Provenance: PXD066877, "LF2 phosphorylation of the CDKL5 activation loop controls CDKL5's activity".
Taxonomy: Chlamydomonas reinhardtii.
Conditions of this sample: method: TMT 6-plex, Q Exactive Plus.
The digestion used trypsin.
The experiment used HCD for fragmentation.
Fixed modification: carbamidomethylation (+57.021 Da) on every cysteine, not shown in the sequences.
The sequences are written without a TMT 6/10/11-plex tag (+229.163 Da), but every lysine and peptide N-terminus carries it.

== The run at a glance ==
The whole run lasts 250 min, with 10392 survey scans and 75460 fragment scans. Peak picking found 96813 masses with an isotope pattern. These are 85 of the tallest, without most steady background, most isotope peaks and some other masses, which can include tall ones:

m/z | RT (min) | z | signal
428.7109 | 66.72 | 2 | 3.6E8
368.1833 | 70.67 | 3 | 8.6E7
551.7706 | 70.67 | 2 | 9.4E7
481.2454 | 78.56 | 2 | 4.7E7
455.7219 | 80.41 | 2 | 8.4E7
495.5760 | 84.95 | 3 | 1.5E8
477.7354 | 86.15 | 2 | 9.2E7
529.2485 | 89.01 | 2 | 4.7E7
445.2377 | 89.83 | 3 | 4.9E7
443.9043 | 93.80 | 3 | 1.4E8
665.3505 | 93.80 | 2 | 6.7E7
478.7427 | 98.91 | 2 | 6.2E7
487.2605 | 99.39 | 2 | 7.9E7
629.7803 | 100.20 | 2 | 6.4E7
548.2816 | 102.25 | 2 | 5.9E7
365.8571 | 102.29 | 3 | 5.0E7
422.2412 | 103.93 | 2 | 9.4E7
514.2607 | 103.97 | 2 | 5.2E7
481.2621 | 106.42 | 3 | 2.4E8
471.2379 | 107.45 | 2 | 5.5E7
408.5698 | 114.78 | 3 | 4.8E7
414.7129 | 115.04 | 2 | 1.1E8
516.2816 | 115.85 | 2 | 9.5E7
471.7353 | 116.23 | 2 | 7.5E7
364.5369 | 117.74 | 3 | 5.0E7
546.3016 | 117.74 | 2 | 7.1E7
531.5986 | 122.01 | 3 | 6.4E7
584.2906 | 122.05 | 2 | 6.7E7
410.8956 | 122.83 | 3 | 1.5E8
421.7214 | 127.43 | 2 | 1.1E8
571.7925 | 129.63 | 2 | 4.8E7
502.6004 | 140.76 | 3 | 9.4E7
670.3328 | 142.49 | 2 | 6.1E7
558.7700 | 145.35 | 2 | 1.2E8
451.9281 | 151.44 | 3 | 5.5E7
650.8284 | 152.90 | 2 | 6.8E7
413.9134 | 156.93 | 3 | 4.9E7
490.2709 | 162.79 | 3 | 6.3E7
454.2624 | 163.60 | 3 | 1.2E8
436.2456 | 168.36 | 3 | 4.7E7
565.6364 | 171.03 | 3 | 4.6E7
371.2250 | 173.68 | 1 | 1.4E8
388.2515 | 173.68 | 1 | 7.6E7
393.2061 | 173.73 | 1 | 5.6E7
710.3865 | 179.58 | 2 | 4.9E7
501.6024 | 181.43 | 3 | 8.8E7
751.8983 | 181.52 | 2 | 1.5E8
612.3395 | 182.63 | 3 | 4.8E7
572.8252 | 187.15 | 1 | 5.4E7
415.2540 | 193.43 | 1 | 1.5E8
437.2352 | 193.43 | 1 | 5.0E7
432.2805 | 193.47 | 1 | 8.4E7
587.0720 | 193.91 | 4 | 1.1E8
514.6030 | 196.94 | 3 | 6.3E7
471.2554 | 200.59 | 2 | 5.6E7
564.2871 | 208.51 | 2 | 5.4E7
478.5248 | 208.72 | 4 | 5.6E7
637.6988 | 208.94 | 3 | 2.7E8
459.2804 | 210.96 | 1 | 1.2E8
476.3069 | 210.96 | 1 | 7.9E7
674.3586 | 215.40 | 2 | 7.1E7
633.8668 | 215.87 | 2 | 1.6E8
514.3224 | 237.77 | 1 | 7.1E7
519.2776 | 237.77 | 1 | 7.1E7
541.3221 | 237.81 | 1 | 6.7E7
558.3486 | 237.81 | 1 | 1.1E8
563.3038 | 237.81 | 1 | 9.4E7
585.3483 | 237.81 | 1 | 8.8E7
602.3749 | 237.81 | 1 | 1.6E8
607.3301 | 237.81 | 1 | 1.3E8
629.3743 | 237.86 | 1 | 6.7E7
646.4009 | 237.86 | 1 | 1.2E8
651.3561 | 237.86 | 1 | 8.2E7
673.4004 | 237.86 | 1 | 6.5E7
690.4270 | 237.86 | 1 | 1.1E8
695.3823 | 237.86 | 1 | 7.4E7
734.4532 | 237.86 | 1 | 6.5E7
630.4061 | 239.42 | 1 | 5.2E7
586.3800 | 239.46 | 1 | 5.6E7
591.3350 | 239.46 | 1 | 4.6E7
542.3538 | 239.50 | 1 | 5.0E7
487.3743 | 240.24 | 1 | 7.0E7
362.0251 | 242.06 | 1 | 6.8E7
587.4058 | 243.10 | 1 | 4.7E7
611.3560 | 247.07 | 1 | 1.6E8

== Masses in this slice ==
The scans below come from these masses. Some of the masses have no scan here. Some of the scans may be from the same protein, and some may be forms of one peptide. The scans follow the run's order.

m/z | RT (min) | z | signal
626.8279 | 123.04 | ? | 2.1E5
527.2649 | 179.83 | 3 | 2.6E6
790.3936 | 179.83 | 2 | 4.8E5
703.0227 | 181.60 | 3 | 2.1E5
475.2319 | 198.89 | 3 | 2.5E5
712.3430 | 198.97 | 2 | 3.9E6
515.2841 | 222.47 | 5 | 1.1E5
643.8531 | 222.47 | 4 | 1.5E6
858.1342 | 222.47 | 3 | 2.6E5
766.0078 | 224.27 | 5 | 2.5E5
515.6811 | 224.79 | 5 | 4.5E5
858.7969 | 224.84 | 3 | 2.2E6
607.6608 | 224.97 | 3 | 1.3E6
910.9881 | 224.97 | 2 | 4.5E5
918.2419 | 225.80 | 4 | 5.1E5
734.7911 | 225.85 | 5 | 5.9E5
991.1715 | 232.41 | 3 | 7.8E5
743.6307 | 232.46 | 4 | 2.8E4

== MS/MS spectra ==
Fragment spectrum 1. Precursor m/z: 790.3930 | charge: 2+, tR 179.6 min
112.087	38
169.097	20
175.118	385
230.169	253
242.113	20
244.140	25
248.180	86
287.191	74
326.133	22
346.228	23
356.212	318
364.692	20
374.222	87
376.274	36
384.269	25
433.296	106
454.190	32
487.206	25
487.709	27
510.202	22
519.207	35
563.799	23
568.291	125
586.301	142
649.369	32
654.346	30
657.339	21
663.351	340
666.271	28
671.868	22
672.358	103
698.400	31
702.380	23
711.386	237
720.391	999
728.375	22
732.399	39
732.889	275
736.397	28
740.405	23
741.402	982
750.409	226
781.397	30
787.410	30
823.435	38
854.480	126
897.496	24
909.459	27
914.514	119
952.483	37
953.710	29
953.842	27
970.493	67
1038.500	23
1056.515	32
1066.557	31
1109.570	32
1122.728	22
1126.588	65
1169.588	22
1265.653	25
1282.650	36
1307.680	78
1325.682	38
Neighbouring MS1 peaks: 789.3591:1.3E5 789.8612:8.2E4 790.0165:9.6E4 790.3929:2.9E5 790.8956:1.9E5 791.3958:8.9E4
Peak annotations: immonium R-NH3 (112.087) | y(1) (175.118) | cleaved tag (230.169) | b(1) (287.191) | b(2)-H3PO4 (356.212) | b(2) (454.190) | y(10)++ (563.799) | b(4)-H3PO4 (568.291) | b(11)-H3PO4++ (654.346) | b(4) (666.271) | prec-H3PO4++ (741.402) | b(8)-H3PO4 (909.459) | y(8) (914.514) | b(9)-H3PO4 (1038.500) | y(10)-NH3 (1109.570) | y(10) (1126.588) | b(11)-H3PO4 (1307.680)
Best candidate: GS[+79.9663]PDAAAQELRR
Reliability: 0.99
Competing matches: -
Protein: Uncharacterized protein (CHLRE_04g217914v5, A0A2K3DTF4)

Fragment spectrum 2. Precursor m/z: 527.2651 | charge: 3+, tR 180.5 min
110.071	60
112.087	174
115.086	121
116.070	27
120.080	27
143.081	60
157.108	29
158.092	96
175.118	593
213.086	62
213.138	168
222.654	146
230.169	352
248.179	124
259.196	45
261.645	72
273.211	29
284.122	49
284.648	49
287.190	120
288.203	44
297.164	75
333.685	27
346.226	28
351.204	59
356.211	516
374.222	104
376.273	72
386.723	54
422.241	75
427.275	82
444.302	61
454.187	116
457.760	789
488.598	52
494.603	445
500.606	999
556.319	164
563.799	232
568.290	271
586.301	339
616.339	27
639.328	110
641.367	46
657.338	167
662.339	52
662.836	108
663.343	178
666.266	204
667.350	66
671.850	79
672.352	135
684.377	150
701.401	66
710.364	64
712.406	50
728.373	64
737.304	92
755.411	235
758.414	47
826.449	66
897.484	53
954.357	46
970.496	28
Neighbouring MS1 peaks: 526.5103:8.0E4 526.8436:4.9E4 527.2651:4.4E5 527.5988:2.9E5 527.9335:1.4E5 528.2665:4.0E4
Same neutral mass as scan 1, in a different charge state. The peaks in common include scan 1's b(1), b(2), b(4), y(1) and y(10)++.
Peak annotations: immonium R-NH3 (112.087) | int. AA-CO (115.086) | int. AA (143.081) | y(1)-H2O (157.108) | y(1)-NH3 (158.092) | y(1) (175.118) | int. PD (213.086) | y(3)++ (222.654) | cleaved tag (230.169) | a(1) (259.196) | int. PDA (284.122) | b(1) (287.190) | y(5)++ (351.204) | b(2)-H3PO4 (356.211) | y(6)++ (386.723) | y(7)++ (422.241) | y(3)-NH3 (427.275) | y(3) (444.302) | b(2) (454.187) | y(8)++ (457.760) | prec-H3PO4+++ (494.603) | y(4)-NH3 (556.319) | y(10)++ (563.799) | b(4)-H3PO4 (568.290) | b(5)-H3PO4 (639.328) | b(4) (666.266) | y(5)-NH3 (684.377) | y(5) (701.401) | b(6)-H3PO4 (710.364) | b(5) (737.304) | y(6)-NH3 (755.411) | y(7)-NH3 (826.449) | y(8)-NH3 (897.484)
Best candidate: GS[+79.9663]PDAAAQELRR
Reliability: 0.99
Competing matches: -
Protein: Uncharacterized protein (CHLRE_04g217914v5, A0A2K3DTF4)

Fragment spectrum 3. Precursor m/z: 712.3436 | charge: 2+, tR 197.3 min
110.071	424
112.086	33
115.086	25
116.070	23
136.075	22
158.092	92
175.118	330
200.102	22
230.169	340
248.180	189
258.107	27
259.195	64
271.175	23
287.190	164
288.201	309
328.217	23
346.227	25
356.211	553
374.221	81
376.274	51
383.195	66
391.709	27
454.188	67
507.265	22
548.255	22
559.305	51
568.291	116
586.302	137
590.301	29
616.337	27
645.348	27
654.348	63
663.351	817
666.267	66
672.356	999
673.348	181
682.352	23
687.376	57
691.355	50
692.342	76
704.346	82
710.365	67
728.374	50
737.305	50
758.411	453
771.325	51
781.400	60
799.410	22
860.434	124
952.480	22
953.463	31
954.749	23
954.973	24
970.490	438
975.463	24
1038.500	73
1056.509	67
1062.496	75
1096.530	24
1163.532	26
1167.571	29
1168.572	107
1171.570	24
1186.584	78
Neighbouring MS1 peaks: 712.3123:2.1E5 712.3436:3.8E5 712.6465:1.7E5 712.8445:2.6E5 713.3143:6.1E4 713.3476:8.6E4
Compared with scan 1, the neutral mass is about 156.10 Da lighter. Shared peaks include scan 1's b(1), b(2), b(4) and y(1). Moved by the same mass: scan 1's y(8) to 758.411 (y(7) here), y(10) to 970.490 (y(9) here).
Peak annotations: immonium R-NH3 (112.086) | y(1)-NH3 (158.092) | y(1) (175.118) | int. AQ (200.102) | cleaved tag (230.169) | int. QE (258.107) | a(1) (259.195) | y(2)-NH3 (271.175) | b(1) (287.190) | y(2) (288.201) | b(2)-H3PO4 (356.211) | b(2) (454.188) | b(4)-H3PO4 (568.291) | y(5) (616.337) | prec-H3PO4++ (663.351) | b(4) (666.267) | y(6) (687.376) | b(6)-H3PO4 (710.365) | b(5) (737.305) | y(7) (758.411) | b(7)-H3PO4 (781.400) | y(9)-H2O (952.480) | y(9)-NH3 (953.463) | y(9) (970.490) | b(9)-H3PO4 (1038.500)
Best candidate: GS[+79.9663]PDAAAQELR
Reliability: 0.99
Competing matches: -
Protein: Uncharacterized protein (CHLRE_04g217914v5, A0A2K3DTF4)

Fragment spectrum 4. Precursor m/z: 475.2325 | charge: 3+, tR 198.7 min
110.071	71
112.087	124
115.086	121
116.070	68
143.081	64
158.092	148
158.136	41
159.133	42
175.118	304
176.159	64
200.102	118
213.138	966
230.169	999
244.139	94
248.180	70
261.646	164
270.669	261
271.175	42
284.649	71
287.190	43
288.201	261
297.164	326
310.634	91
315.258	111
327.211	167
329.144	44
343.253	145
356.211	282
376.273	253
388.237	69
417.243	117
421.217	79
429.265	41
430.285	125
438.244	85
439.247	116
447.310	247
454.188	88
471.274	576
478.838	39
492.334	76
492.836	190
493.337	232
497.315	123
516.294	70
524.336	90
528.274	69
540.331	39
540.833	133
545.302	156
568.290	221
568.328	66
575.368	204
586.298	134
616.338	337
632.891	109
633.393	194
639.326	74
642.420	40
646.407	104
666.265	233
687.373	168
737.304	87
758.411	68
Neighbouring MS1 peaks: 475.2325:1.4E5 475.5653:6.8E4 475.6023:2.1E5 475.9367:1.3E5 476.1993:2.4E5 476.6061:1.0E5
Same neutral mass as scan 3, at another charge. Shared peaks include scan 3's b(2), b(4), b(5), y(1), y(2), y(5), y(6) and y(7).
Peak annotations: immonium R-NH3 (112.087) | y(1)-NH3 (158.092) | y(1) (175.118) | cleaved tag (230.169) | y(2)-NH3 (271.175) | b(1) (287.190) | y(2) (288.201) | int. AQE (329.144) | b(2)-H3PO4 (356.211) | y(3) (417.243) | b(2) (454.188) | y(4)-NH3 (528.274) | y(4) (545.302) | b(4)-H3PO4 (568.290) | y(5) (616.338) | b(5)-H3PO4 (639.326) | b(4) (666.265) | y(6) (687.373) | b(5) (737.304) | y(7) (758.411)
Best candidate: GS[+79.9663]PDAAAQELR
Reliability: 0.99
Competing matches: -
Protein: Uncharacterized protein (CHLRE_04g217914v5, A0A2K3DTF4)

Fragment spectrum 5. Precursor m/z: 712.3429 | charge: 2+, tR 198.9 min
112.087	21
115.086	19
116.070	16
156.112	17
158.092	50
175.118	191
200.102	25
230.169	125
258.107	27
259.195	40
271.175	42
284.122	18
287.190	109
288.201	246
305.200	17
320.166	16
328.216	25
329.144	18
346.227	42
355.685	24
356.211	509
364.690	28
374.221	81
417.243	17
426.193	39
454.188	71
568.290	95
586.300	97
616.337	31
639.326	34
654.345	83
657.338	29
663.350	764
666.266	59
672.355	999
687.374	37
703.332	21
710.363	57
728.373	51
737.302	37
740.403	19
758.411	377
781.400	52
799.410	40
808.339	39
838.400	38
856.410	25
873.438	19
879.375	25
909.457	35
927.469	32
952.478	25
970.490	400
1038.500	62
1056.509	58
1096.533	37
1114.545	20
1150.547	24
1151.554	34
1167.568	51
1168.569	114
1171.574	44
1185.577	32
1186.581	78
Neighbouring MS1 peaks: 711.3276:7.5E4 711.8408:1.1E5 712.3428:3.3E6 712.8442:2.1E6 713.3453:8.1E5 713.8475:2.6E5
The same precursor as scan 3, but 2 min later. Recurring here: that scan's b(4), b(5), y(1), y(2), y(5), y(6), y(7) and y(9).
Peak annotations: immonium R-NH3 (112.087) | y(1)-NH3 (158.092) | y(1) (175.118) | int. AQ (200.102) | cleaved tag (230.169) | int. QE (258.107) | a(1) (259.195) | y(2)-NH3 (271.175) | int. PDA (284.122) | b(1) (287.190) | y(2) (288.201) | int. AQE (329.144) | b(2)-H3PO4 (356.211) | y(3) (417.243) | a(2) (426.193) | b(2) (454.188) | b(4)-H3PO4 (568.290) | y(5) (616.337) | b(5)-H3PO4 (639.326) | prec-H3PO4++ (663.350) | b(4) (666.266) | y(6) (687.374) | prec-H2O++ (703.332) | b(6)-H3PO4 (710.363) | b(5) (737.302) | y(7)-H2O (740.403) | y(7) (758.411) | b(7)-H3PO4 (781.400) | b(6) (808.339) | y(8)-NH3 (856.410) | y(8) (873.438) | b(7) (879.375) | b(8)-H3PO4 (909.457) | y(9)-H2O (952.478) | y(9) (970.490) | b(9)-H3PO4 (1038.500)
Best candidate: GS[+79.9663]PDAAAQELR
Reliability: 0.99
Competing matches: -
Protein: Uncharacterized protein (CHLRE_04g217914v5, A0A2K3DTF4)

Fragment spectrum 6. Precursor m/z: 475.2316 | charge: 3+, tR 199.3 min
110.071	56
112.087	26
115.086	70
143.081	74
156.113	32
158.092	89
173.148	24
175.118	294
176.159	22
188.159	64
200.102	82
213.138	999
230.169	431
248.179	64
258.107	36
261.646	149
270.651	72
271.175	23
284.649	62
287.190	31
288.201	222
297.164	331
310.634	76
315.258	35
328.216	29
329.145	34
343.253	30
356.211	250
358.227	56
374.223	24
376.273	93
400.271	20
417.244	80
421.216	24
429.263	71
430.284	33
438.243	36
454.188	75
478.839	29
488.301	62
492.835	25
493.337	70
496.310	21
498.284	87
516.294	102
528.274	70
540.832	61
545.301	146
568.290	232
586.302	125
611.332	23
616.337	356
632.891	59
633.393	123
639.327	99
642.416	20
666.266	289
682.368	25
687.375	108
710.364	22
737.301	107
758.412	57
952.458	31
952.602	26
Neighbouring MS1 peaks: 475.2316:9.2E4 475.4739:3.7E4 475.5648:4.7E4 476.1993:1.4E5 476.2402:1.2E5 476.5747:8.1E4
The same neutral mass as scan 3, in a different charge state, but 2 min later. Shared peaks include that scan's b(2), b(4), b(5), y(1), y(2), y(5), y(6) and y(7).
Peak annotations: immonium R-NH3 (112.087) | y(1)-NH3 (158.092) | y(1) (175.118) | cleaved tag (230.169) | int. DAA (258.107) | y(2)-NH3 (271.175) | b(1) (287.190) | y(2) (288.201) | int. AQE (329.145) | b(2)-H3PO4 (356.211) | y(3) (417.244) | b(2) (454.188) | y(4)-NH3 (528.274) | y(4) (545.301) | b(4)-H3PO4 (568.290) | y(5) (616.337) | b(5)-H3PO4 (639.327) | b(4) (666.266) | y(6) (687.375) | b(6)-H3PO4 (710.364) | b(5) (737.301) | y(7) (758.412)
Best candidate: GS[+79.9663]PDAAAQELR
Reliability: 0.99
Competing matches: -
Protein: Uncharacterized protein (CHLRE_04g217914v5, A0A2K3DTF4)

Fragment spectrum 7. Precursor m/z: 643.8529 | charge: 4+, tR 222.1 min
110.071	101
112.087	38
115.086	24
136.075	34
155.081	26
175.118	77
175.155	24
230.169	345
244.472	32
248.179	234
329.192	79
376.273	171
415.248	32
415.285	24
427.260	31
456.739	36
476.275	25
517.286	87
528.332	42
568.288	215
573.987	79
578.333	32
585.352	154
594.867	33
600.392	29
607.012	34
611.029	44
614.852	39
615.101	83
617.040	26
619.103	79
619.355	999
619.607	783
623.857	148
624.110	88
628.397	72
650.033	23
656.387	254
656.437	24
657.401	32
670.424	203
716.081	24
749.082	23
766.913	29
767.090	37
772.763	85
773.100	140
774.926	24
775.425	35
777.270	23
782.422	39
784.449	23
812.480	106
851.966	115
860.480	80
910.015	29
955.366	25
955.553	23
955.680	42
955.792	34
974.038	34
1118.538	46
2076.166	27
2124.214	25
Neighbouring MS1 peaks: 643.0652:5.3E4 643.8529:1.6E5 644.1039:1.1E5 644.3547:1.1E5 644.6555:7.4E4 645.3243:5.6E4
Peak annotations: immonium R-NH3 (112.087) | y(1) (175.118) | cleaved tag (230.169) | y(3) (329.192) | b(3) (415.248) | y(10)++ (456.739) | b(4) (528.332) | y(13)-H3PO4++ (568.288) | b(5) (585.352) | prec-H3PO4++++ (619.355) | prec-H3PO4++++ M+1 (619.607) | a(6) (628.397) | b(6) (656.387) | b(11)++ (670.424) | y(15)-H3PO4++ (775.425) | b(8) (812.480) | y(17)-H3PO4++ (860.480) | y(18)-H3PO4++ (910.015) | y(20)-H3PO4++ (974.038)
Best candidate: GAGLGAVGLGKPGS[+79.9663]ANGGAGRPGR
Reliability: 0.90
Competing matches: -
Protein: Uncharacterized protein (CHLRE_04g217914v5, A0A2K3DTF4)

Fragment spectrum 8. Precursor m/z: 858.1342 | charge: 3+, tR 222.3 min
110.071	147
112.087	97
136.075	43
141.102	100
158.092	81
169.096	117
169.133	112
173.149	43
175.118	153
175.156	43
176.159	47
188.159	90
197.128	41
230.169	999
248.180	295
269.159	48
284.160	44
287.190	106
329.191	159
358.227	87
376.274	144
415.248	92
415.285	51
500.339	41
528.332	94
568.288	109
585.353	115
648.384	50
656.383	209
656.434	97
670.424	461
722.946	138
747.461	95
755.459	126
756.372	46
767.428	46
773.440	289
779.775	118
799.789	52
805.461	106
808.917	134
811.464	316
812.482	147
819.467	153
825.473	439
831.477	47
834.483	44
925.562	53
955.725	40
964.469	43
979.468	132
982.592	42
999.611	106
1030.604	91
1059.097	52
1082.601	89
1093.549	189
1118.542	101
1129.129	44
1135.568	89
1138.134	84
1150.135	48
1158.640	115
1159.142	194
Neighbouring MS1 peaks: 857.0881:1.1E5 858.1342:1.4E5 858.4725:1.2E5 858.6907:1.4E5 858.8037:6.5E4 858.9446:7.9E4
The same neutral mass as scan 7, in a different charge state and at about the same time. Recurring here: scan 7's b(3), b(4), b(5), b(8), b(11)++, y(1) and y(3).
Peak annotations: immonium R-NH3 (112.087) | y(1)-NH3 (158.092) | y(1) (175.118) | cleaved tag (230.169) | b(1) (287.190) | y(3) (329.191) | b(2) (358.227) | b(3) (415.248) | a(4) (500.339) | b(4) (528.332) | y(13)-H3PO4++ (568.288) | b(5) (585.353) | b(11)++ (670.424) | b(13)++ (747.461) | b(7) (755.459) | b(8) (812.482) | prec-H3PO4+++ (825.473) | b(9) (925.562) | b(10) (982.592) | y(22)-H3PO4++ (1059.097) | y(13)-H3PO4 (1135.568)
Best candidate: GAGLGAVGLGKPGS[+79.9663]ANGGAGRPGR
Reliability: 0.99
Competing matches: -
Protein: Uncharacterized protein (CHLRE_04g217914v5, A0A2K3DTF4)

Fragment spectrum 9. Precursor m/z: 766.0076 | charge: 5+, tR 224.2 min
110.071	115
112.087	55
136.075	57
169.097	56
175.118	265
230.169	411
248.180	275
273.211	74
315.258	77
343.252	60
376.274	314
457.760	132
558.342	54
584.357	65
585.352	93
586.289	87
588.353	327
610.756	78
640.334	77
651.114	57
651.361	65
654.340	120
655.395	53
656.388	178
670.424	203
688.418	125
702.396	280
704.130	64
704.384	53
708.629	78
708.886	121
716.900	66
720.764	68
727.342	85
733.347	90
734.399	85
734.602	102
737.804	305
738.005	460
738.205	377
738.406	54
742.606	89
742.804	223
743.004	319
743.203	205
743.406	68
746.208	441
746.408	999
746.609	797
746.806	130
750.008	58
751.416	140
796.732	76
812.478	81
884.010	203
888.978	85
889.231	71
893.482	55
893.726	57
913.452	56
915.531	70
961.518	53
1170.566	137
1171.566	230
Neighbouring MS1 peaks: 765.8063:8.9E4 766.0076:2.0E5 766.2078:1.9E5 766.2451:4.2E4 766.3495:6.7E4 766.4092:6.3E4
Peak annotations: immonium R-NH3 (112.087) | y(1) (175.118) | cleaved tag (230.169) | y(8)++ (457.760) | b(5) (585.352) | b(6) (656.388) | b(11)++ (670.424) | prec-H3PO4^5 (746.208) | prec-H3PO4^5 M+1 (746.408) | prec-H3PO4^5 M+2 (746.609) | prec-H3PO4^5 M+3 (746.806) | b(8) (812.478) | b(16)++ (884.010)
Best candidate: GAGLGAVGLGKPGSAN[+0.9840]GGAGRPGRGS[+79.9663]PDAAAQELRR with an M+1 precursor
Reliability: 0.60
Competing matches: something unlisted (0.40)
Protein: Uncharacterized protein (CHLRE_04g217914v5, A0A2K3DTF4), if the peptide is right

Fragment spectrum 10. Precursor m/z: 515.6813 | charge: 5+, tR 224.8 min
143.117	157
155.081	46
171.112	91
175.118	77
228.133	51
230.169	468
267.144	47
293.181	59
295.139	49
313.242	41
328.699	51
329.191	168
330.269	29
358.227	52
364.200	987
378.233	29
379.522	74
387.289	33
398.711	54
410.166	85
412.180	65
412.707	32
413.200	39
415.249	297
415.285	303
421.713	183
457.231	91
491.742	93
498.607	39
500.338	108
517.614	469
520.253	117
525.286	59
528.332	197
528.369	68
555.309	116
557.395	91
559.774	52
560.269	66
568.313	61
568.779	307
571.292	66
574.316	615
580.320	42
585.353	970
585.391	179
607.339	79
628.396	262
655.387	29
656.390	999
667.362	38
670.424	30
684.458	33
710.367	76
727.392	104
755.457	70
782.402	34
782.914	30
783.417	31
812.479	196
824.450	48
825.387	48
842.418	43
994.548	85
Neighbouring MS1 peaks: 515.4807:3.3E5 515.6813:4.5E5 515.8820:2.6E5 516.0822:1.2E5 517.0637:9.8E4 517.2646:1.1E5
Peak annotations: int. GL-CO (143.117) | int. PG (155.081) | int. GL (171.112) | y(1) (175.118) | int. GLG (228.133) | cleaved tag (230.169) | y(3) (329.191) | b(2) (358.227) | y(8)++ (364.200) | int. GK-CO (387.289) | y(13)+++ (412.180) | y(9)-NH3++ (413.200) | b(3) (415.249) | int. GK (415.285) | y(9)++ (421.713) | y(10)++ (457.231) | y(11)-H3PO4++ (491.742) | a(4) (500.338) | y(12)-H3PO4++ (520.253) | y(5)-NH3 (525.286) | b(4) (528.332) | int. LGK (528.369) | y(13)-H3PO4++ (568.779) | b(5) (585.353) | int. GLGK (585.391) | a(6) (628.396) | b(6) (656.390) | b(11)++ (670.424) | y(8)-NH3 (710.367) | y(8) (727.392) | b(7) (755.457) | b(8) (812.479) | y(9)-NH3 (825.387) | y(9) (842.418)
Best candidate: GAGLGAVGLGKPGS[+79.9663]AN[+0.9840]GGAGRPGR with an M+1 precursor
Reliability: 0.90
Competing matches: -
Protein: Uncharacterized protein (CHLRE_04g217914v5, A0A2K3DTF4)

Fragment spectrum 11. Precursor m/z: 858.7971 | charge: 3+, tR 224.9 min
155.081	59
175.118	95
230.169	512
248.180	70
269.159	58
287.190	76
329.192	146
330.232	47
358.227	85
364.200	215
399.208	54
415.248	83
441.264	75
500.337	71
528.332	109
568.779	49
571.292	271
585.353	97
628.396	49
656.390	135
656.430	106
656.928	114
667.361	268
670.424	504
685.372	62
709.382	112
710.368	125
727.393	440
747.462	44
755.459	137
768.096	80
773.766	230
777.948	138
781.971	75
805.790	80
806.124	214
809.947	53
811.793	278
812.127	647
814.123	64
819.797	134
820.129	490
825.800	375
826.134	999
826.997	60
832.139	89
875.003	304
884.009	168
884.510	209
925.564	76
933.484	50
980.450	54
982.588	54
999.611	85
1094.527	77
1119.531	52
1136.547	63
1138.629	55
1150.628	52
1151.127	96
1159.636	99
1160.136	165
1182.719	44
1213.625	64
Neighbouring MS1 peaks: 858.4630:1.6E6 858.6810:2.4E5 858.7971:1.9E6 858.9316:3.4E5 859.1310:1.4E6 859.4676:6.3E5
Peak annotations: y(1) (175.118) | cleaved tag (230.169) | b(1) (287.190) | y(3) (329.192) | a(2) (330.232) | b(2) (358.227) | y(8)++ (364.200) | b(3) (415.248) | a(4) (500.337) | b(4) (528.332) | y(13)-H3PO4++ (568.779) | b(5) (585.353) | a(6) (628.396) | b(6) (656.390) | b(11)++ (670.424) | y(8)-NH3 (710.368) | y(8) (727.393) | b(13)++ (747.462) | b(7) (755.459) | b(14)-H3PO4++ (781.971) | prec-H3PO4+++ (825.800) | prec-H3PO4+++ M+1 (826.134) | b(16)-H3PO4++ (875.003) | b(9) (925.564) | b(10) (982.588) | y(13)-H3PO4 (1136.547)
Best candidate: GAGLGAVGLGKPGS[+79.9663]AN[+0.9840]GGAGRPGR with an M+1 precursor
Reliability: 0.90
Competing matches: -
Protein: Uncharacterized protein (CHLRE_04g217914v5, A0A2K3DTF4)

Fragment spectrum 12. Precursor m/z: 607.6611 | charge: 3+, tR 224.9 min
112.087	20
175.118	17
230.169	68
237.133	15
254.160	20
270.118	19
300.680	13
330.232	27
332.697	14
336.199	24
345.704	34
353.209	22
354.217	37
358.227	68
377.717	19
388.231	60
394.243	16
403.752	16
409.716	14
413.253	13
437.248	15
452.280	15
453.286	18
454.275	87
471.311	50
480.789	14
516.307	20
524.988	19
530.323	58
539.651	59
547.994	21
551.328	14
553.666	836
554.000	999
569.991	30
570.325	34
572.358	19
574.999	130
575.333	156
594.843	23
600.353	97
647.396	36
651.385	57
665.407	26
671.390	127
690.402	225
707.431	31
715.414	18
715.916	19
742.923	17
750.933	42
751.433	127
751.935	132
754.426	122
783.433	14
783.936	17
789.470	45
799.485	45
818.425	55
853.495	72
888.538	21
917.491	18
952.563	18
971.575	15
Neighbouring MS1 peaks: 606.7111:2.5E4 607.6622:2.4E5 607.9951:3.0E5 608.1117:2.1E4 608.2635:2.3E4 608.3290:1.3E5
Peak annotations: immonium R-NH3 (112.087) | y(1) (175.118) | cleaved tag (230.169) | a(1) (330.232) | y(6)-H3PO4++ (354.217) | b(1) (358.227) | y(7)-H3PO4++ (403.752) | y(8)-H3PO4++ (453.286) | y(4)-H3PO4 (454.275) | b(2) (471.311) | a(3) (572.358) | prec-H3PO4+++ (574.999) | prec-H3PO4+++ M+1 (575.333) | b(3) (600.353) | b(4) (671.390) | y(6)-H3PO4 (707.431) | b(5)-CH4SO (754.426) | b(5) (818.425) | b(6)-CH4SO (853.495) | b(6) (917.491) | b(7)-CH4SO (952.563)
Best candidate: QLEAM[+15.9949]VVPRPIS[+79.9663]R
Reliability: 0.99
Competing matches: -
Protein: Uncharacterized protein (CHLRE_04g217914v5, A0A2K3DTF4)

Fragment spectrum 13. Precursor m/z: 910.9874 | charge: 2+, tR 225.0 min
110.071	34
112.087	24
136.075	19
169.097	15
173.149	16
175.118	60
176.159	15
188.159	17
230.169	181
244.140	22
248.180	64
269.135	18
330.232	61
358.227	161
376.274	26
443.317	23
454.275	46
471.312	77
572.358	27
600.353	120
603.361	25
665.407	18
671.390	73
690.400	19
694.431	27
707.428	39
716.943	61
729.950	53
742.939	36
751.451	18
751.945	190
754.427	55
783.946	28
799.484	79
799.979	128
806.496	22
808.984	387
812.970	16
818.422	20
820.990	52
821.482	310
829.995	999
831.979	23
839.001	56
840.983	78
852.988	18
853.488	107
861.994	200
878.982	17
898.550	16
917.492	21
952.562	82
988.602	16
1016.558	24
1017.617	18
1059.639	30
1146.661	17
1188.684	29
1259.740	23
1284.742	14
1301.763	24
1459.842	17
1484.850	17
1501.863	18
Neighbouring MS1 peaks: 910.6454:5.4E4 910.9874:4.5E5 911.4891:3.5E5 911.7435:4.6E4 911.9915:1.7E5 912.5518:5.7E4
Same neutral mass as scan 12, at another charge and at about the same time. Shared peaks include that scan's b(1), b(2), b(3), b(4), b(5), b(6) and y(1).
Peak annotations: immonium R-NH3 (112.087) | y(1) (175.118) | cleaved tag (230.169) | y(2)-H3PO4 (244.140) | a(1) (330.232) | b(1) (358.227) | a(2) (443.317) | y(4)-H3PO4 (454.275) | b(2) (471.312) | a(3) (572.358) | b(3) (600.353) | b(4) (671.390) | y(6)-H3PO4 (707.428) | b(5)-CH4SO (754.427) | y(7)-H3PO4 (806.496) | b(5) (818.422) | prec-H3PO4++ (861.994) | prec-CH4SO++ (878.982) | b(6) (917.492) | b(7)-CH4SO (952.562) | b(7) (1016.558)
Best candidate: QLEAM[+15.9949]VVPRPIS[+79.9663]R
Reliability: 0.99
Competing matches: -
Protein: Uncharacterized protein (CHLRE_04g217914v5, A0A2K3DTF4)

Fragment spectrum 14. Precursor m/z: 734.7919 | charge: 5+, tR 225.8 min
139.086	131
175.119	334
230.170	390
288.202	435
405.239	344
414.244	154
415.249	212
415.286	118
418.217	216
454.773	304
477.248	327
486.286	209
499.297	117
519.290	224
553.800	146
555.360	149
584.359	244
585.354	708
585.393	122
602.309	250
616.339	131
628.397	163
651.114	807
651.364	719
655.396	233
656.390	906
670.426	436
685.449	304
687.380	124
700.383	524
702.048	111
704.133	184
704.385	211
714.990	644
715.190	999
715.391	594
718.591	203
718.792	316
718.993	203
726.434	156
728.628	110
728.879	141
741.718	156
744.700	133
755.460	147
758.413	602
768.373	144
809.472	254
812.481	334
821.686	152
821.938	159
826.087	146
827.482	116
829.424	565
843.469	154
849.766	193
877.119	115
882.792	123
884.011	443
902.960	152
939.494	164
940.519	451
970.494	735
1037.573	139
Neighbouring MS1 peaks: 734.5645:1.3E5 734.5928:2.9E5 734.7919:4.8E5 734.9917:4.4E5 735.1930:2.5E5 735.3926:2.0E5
Peak annotations: y(1) (175.119) | cleaved tag (230.170) | y(2) (288.202) | b(3) (415.249) | b(5) (585.354) | int. GLGK (585.393) | y(5) (616.339) | a(6) (628.397) | b(6) (656.390) | b(11)++ (670.426) | y(6) (687.380) | prec-H3PO4^5 (714.990) | prec-H3PO4^5 M+1 (715.190) | prec-H3PO4^5 M+2 (715.391) | b(7) (755.460) | y(7) (758.413) | b(8) (812.481) | b(16)++ (884.011) | y(19)-H3PO4++ (902.960) | y(9) (970.494)
Best candidate: GAGLGAVGLGKPGSAN[+0.9840]GGAGRPGRGS[+79.9663]PDAAAQELR with an M+1 precursor
Reliability: 0.50
Competing matches: GAGLGAVGLGKPGSANGGAGRPGRGS[+79.9663]PDAAAQELR with an M+2 precursor (0.35); something unlisted (0.15)
The 1 Da shift has two readings: isotope or deamidation.
Protein: Uncharacterized protein (CHLRE_04g217914v5, A0A2K3DTF4)

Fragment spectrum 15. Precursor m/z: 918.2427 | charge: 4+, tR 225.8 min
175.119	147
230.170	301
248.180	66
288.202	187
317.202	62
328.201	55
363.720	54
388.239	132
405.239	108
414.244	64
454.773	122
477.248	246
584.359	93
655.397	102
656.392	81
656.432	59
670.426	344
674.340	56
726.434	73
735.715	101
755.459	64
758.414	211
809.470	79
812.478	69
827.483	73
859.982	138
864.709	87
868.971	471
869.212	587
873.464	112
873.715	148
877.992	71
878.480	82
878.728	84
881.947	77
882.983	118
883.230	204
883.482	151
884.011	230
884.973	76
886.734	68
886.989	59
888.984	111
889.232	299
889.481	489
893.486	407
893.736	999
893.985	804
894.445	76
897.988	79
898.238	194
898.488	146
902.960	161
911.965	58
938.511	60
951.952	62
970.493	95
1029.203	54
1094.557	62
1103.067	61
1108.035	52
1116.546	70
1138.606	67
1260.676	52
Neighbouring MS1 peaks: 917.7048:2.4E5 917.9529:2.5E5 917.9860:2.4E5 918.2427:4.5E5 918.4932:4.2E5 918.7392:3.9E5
Peak annotations: y(1) (175.119) | cleaved tag (230.170) | y(2) (288.202) | b(6) (656.392) | b(11)++ (670.426) | b(7) (755.459) | y(7) (758.414) | b(8) (812.478) | b(16)++ (884.011) | prec-H3PO4++++ (893.486) | prec-H3PO4++++ M+1 (893.736) | prec-H3PO4++++ M+2 (893.985) | y(19)-H3PO4++ (902.960) | y(19)++ (951.952) | y(9) (970.493) | y(24)-H3PO4++ (1116.546)
Best candidate: GAGLGAVGLGKPGSAN[+0.9840]GGAGRPGRGS[+79.9663]PDAAAQELR with an M+1 precursor
Reliability: 0.85
Competing matches: GAGLGAVGLGKPGSANGGAGRPGRGS[+79.9663]PDAAAQELR with an M+2 precursor (0.05)
The 1 Da shift has two readings: isotope or deamidation.
Protein: Uncharacterized protein (CHLRE_04g217914v5, A0A2K3DTF4)

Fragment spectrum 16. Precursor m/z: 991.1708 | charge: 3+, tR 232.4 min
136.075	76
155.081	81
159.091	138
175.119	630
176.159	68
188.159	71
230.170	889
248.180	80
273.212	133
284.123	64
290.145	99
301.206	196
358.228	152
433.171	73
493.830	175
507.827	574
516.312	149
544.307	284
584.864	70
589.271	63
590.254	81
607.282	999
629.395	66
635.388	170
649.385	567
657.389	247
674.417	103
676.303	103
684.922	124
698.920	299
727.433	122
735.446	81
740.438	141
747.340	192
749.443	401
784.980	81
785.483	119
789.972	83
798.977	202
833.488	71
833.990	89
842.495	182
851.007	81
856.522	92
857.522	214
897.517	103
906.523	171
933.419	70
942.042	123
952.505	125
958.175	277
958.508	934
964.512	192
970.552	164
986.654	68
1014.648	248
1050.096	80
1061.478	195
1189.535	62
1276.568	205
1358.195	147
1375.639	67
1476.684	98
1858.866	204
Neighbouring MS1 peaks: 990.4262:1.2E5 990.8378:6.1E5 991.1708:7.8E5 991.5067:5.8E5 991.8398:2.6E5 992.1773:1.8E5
Peak annotations: immonium Y (136.075) | int. PG (155.081) | immonium W (159.091) | y(1) (175.119) | cleaved tag (230.170) | a(1) (273.212) | int. PGE (284.123) | y(2) (290.145) | b(1) (301.206) | b(2) (358.228) | int. PGYD (433.171) | b(5)++ (507.827) | a(3) (516.312) | b(3) (544.307) | b(7)++ (584.864) | y(5)-H2O (589.271) | y(5)-NH3 (590.254) | y(5) (607.282) | a(4) (629.395) | b(8)++ (649.385) | b(4) (657.389) | y(6)-H3PO4 (676.303) | b(9)++ (698.920) | b(10)-H2O++ (740.438) | y(7)-H3PO4 (747.340) | b(10)++ (749.443) | b(11)-H2O++ (789.972) | b(11)++ (798.977) | b(12)-H2O++ (833.488) | b(12)-H2O++ M+1 (833.990) | b(12)++ (842.495) | b(13)-H2O++ (897.517) | b(13)++ (906.523) | y(8)-H3PO4 (933.419) | b(14)++ (942.042) | prec-H3PO4+++ (958.175) | prec-H3PO4+++ M+1 (958.508) | b(15)++ (970.552) | a(5) (986.654) | b(5) (1014.648) | y(10)-H3PO4 (1061.478) | y(11)-H3PO4 (1189.535) | y(12)-H3PO4 (1276.568) | y(13)-H3PO4 (1375.639) | y(14)-H3PO4 (1476.684) | y(18)-H3PO4 (1858.866)
Best candidate: AGWLKPGEVTVSQAGWAS[+79.9663]PGYDR with an M+1 precursor
Reliability: 0.99
Competing matches: -
Protein: HNH nuclease domain-containing protein (CHLRE_09g403900v5, A8J1M7)

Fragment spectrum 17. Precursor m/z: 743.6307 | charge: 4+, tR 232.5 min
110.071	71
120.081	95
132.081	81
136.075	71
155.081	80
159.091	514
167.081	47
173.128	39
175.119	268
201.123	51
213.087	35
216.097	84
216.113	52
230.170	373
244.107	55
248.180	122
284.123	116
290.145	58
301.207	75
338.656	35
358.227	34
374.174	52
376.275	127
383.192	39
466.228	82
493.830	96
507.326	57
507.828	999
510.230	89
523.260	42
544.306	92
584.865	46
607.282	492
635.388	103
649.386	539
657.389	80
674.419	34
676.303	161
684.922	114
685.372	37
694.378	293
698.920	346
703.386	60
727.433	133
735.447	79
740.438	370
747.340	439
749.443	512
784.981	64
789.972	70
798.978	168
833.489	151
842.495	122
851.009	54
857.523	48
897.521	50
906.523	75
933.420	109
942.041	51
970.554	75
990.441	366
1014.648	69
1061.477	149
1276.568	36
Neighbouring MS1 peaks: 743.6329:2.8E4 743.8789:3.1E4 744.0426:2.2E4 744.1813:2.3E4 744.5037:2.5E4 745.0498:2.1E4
Peak annotations: immonium Y (136.075) | int. PG (155.081) | immonium W (159.091) | int. VT-CO (173.128) | y(1) (175.119) | int. VT (201.123) | int. SQ (216.097) | int. GW-CO (216.113) | cleaved tag (230.170) | int. GW (244.107) | int. PGE (284.123) | y(2) (290.145) | b(1) (301.207) | y(6)-H3PO4++ (338.656) | b(2) (358.227) | y(7)-H3PO4++ (374.174) | int. PGEV (383.192) | b(5)++ (507.828) | y(4) (510.230) | b(3) (544.306) | b(7)++ (584.865) | y(5) (607.282) | b(8)++ (649.386) | b(4) (657.389) | y(6)-H3PO4 (676.303) | b(9)++ (698.920) | b(10)-H2O++ (740.438) | y(7)-H3PO4 (747.340) | b(10)++ (749.443) | b(11)-H2O++ (789.972) | b(11)++ (798.978) | b(12)-H2O++ (833.489) | b(12)++ (842.495) | b(13)-H2O++ (897.521) | b(13)++ (906.523) | y(8)-H3PO4 (933.420) | b(14)++ (942.041) | b(15)++ (970.554) | y(9)-H3PO4 (990.441) | b(5) (1014.648) | y(10)-H3PO4 (1061.477) | y(12)-H3PO4 (1276.568)
Best candidate: AGWLKPGEVTVSQAGWAS[+79.9663]PGYDR with an M+1 precursor
Reliability: 0.99
Competing matches: -
Protein: HNH nuclease domain-containing protein (CHLRE_09g403900v5, A8J1M7)

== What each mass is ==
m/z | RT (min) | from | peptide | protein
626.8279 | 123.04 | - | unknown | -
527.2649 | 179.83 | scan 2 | GS[+79.9663]PDAAAQELRR | Uncharacterized protein (A0A2K3DTF4)
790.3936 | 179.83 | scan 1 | GS[+79.9663]PDAAAQELRR | Uncharacterized protein (A0A2K3DTF4)
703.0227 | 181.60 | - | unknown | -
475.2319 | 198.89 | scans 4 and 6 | GS[+79.9663]PDAAAQELR | Uncharacterized protein (A0A2K3DTF4)
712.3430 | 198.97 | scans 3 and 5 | GS[+79.9663]PDAAAQELR | Uncharacterized protein (A0A2K3DTF4)
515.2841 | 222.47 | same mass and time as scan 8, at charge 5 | GAGLGAVGLGKPGS[+79.9663]ANGGAGRPGR | Uncharacterized protein (A0A2K3DTF4)
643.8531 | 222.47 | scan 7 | GAGLGAVGLGKPGS[+79.9663]ANGGAGRPGR | Uncharacterized protein (A0A2K3DTF4)
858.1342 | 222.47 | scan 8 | GAGLGAVGLGKPGS[+79.9663]ANGGAGRPGR | Uncharacterized protein (A0A2K3DTF4)
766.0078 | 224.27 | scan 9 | GAGLGAVGLGKPGSAN[+0.9840]GGAGRPGRGS[+79.9663]PDAAAQELRR with an M+1 precursor (uncertain) | Uncharacterized protein (A0A2K3DTF4), if the peptide is right
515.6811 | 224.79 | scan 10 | GAGLGAVGLGKPGS[+79.9663]AN[+0.9840]GGAGRPGR with an M+1 precursor | Uncharacterized protein (A0A2K3DTF4)
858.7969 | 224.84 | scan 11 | GAGLGAVGLGKPGS[+79.9663]AN[+0.9840]GGAGRPGR with an M+1 precursor | Uncharacterized protein (A0A2K3DTF4)
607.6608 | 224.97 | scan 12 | QLEAM[+15.9949]VVPRPIS[+79.9663]R | Uncharacterized protein (A0A2K3DTF4)
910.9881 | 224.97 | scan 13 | QLEAM[+15.9949]VVPRPIS[+79.9663]R | Uncharacterized protein (A0A2K3DTF4)
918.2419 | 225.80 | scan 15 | GAGLGAVGLGKPGSAN[+0.9840]GGAGRPGRGS[+79.9663]PDAAAQELR with an M+1 precursor | Uncharacterized protein (A0A2K3DTF4)
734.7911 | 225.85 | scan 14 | GAGLGAVGLGKPGSAN[+0.9840]GGAGRPGRGS[+79.9663]PDAAAQELR with an M+1 precursor (uncertain) | Uncharacterized protein (A0A2K3DTF4)
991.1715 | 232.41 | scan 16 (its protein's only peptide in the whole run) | AGWLKPGEVTVSQAGWAS[+79.9663]PGYDR with an M+1 precursor | HNH nuclease domain-containing protein (A8J1M7) (rests on one peptide)
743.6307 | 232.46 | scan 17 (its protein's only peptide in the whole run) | AGWLKPGEVTVSQAGWAS[+79.9663]PGYDR with an M+1 precursor | HNH nuclease domain-containing protein (A8J1M7) (rests on one peptide)

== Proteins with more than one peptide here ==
- Scans 1, 2, 3, 4, 5, 6, 7, 8, 10, 11, 12, 13, 14 and 15: 5 peptides of Uncharacterized protein (CHLRE_04g217914v5, A0A2K3DTF4). These scans cover residues 1122-1157 and 1182-1194 of its 1316 residues. Scan 9 may belong here too.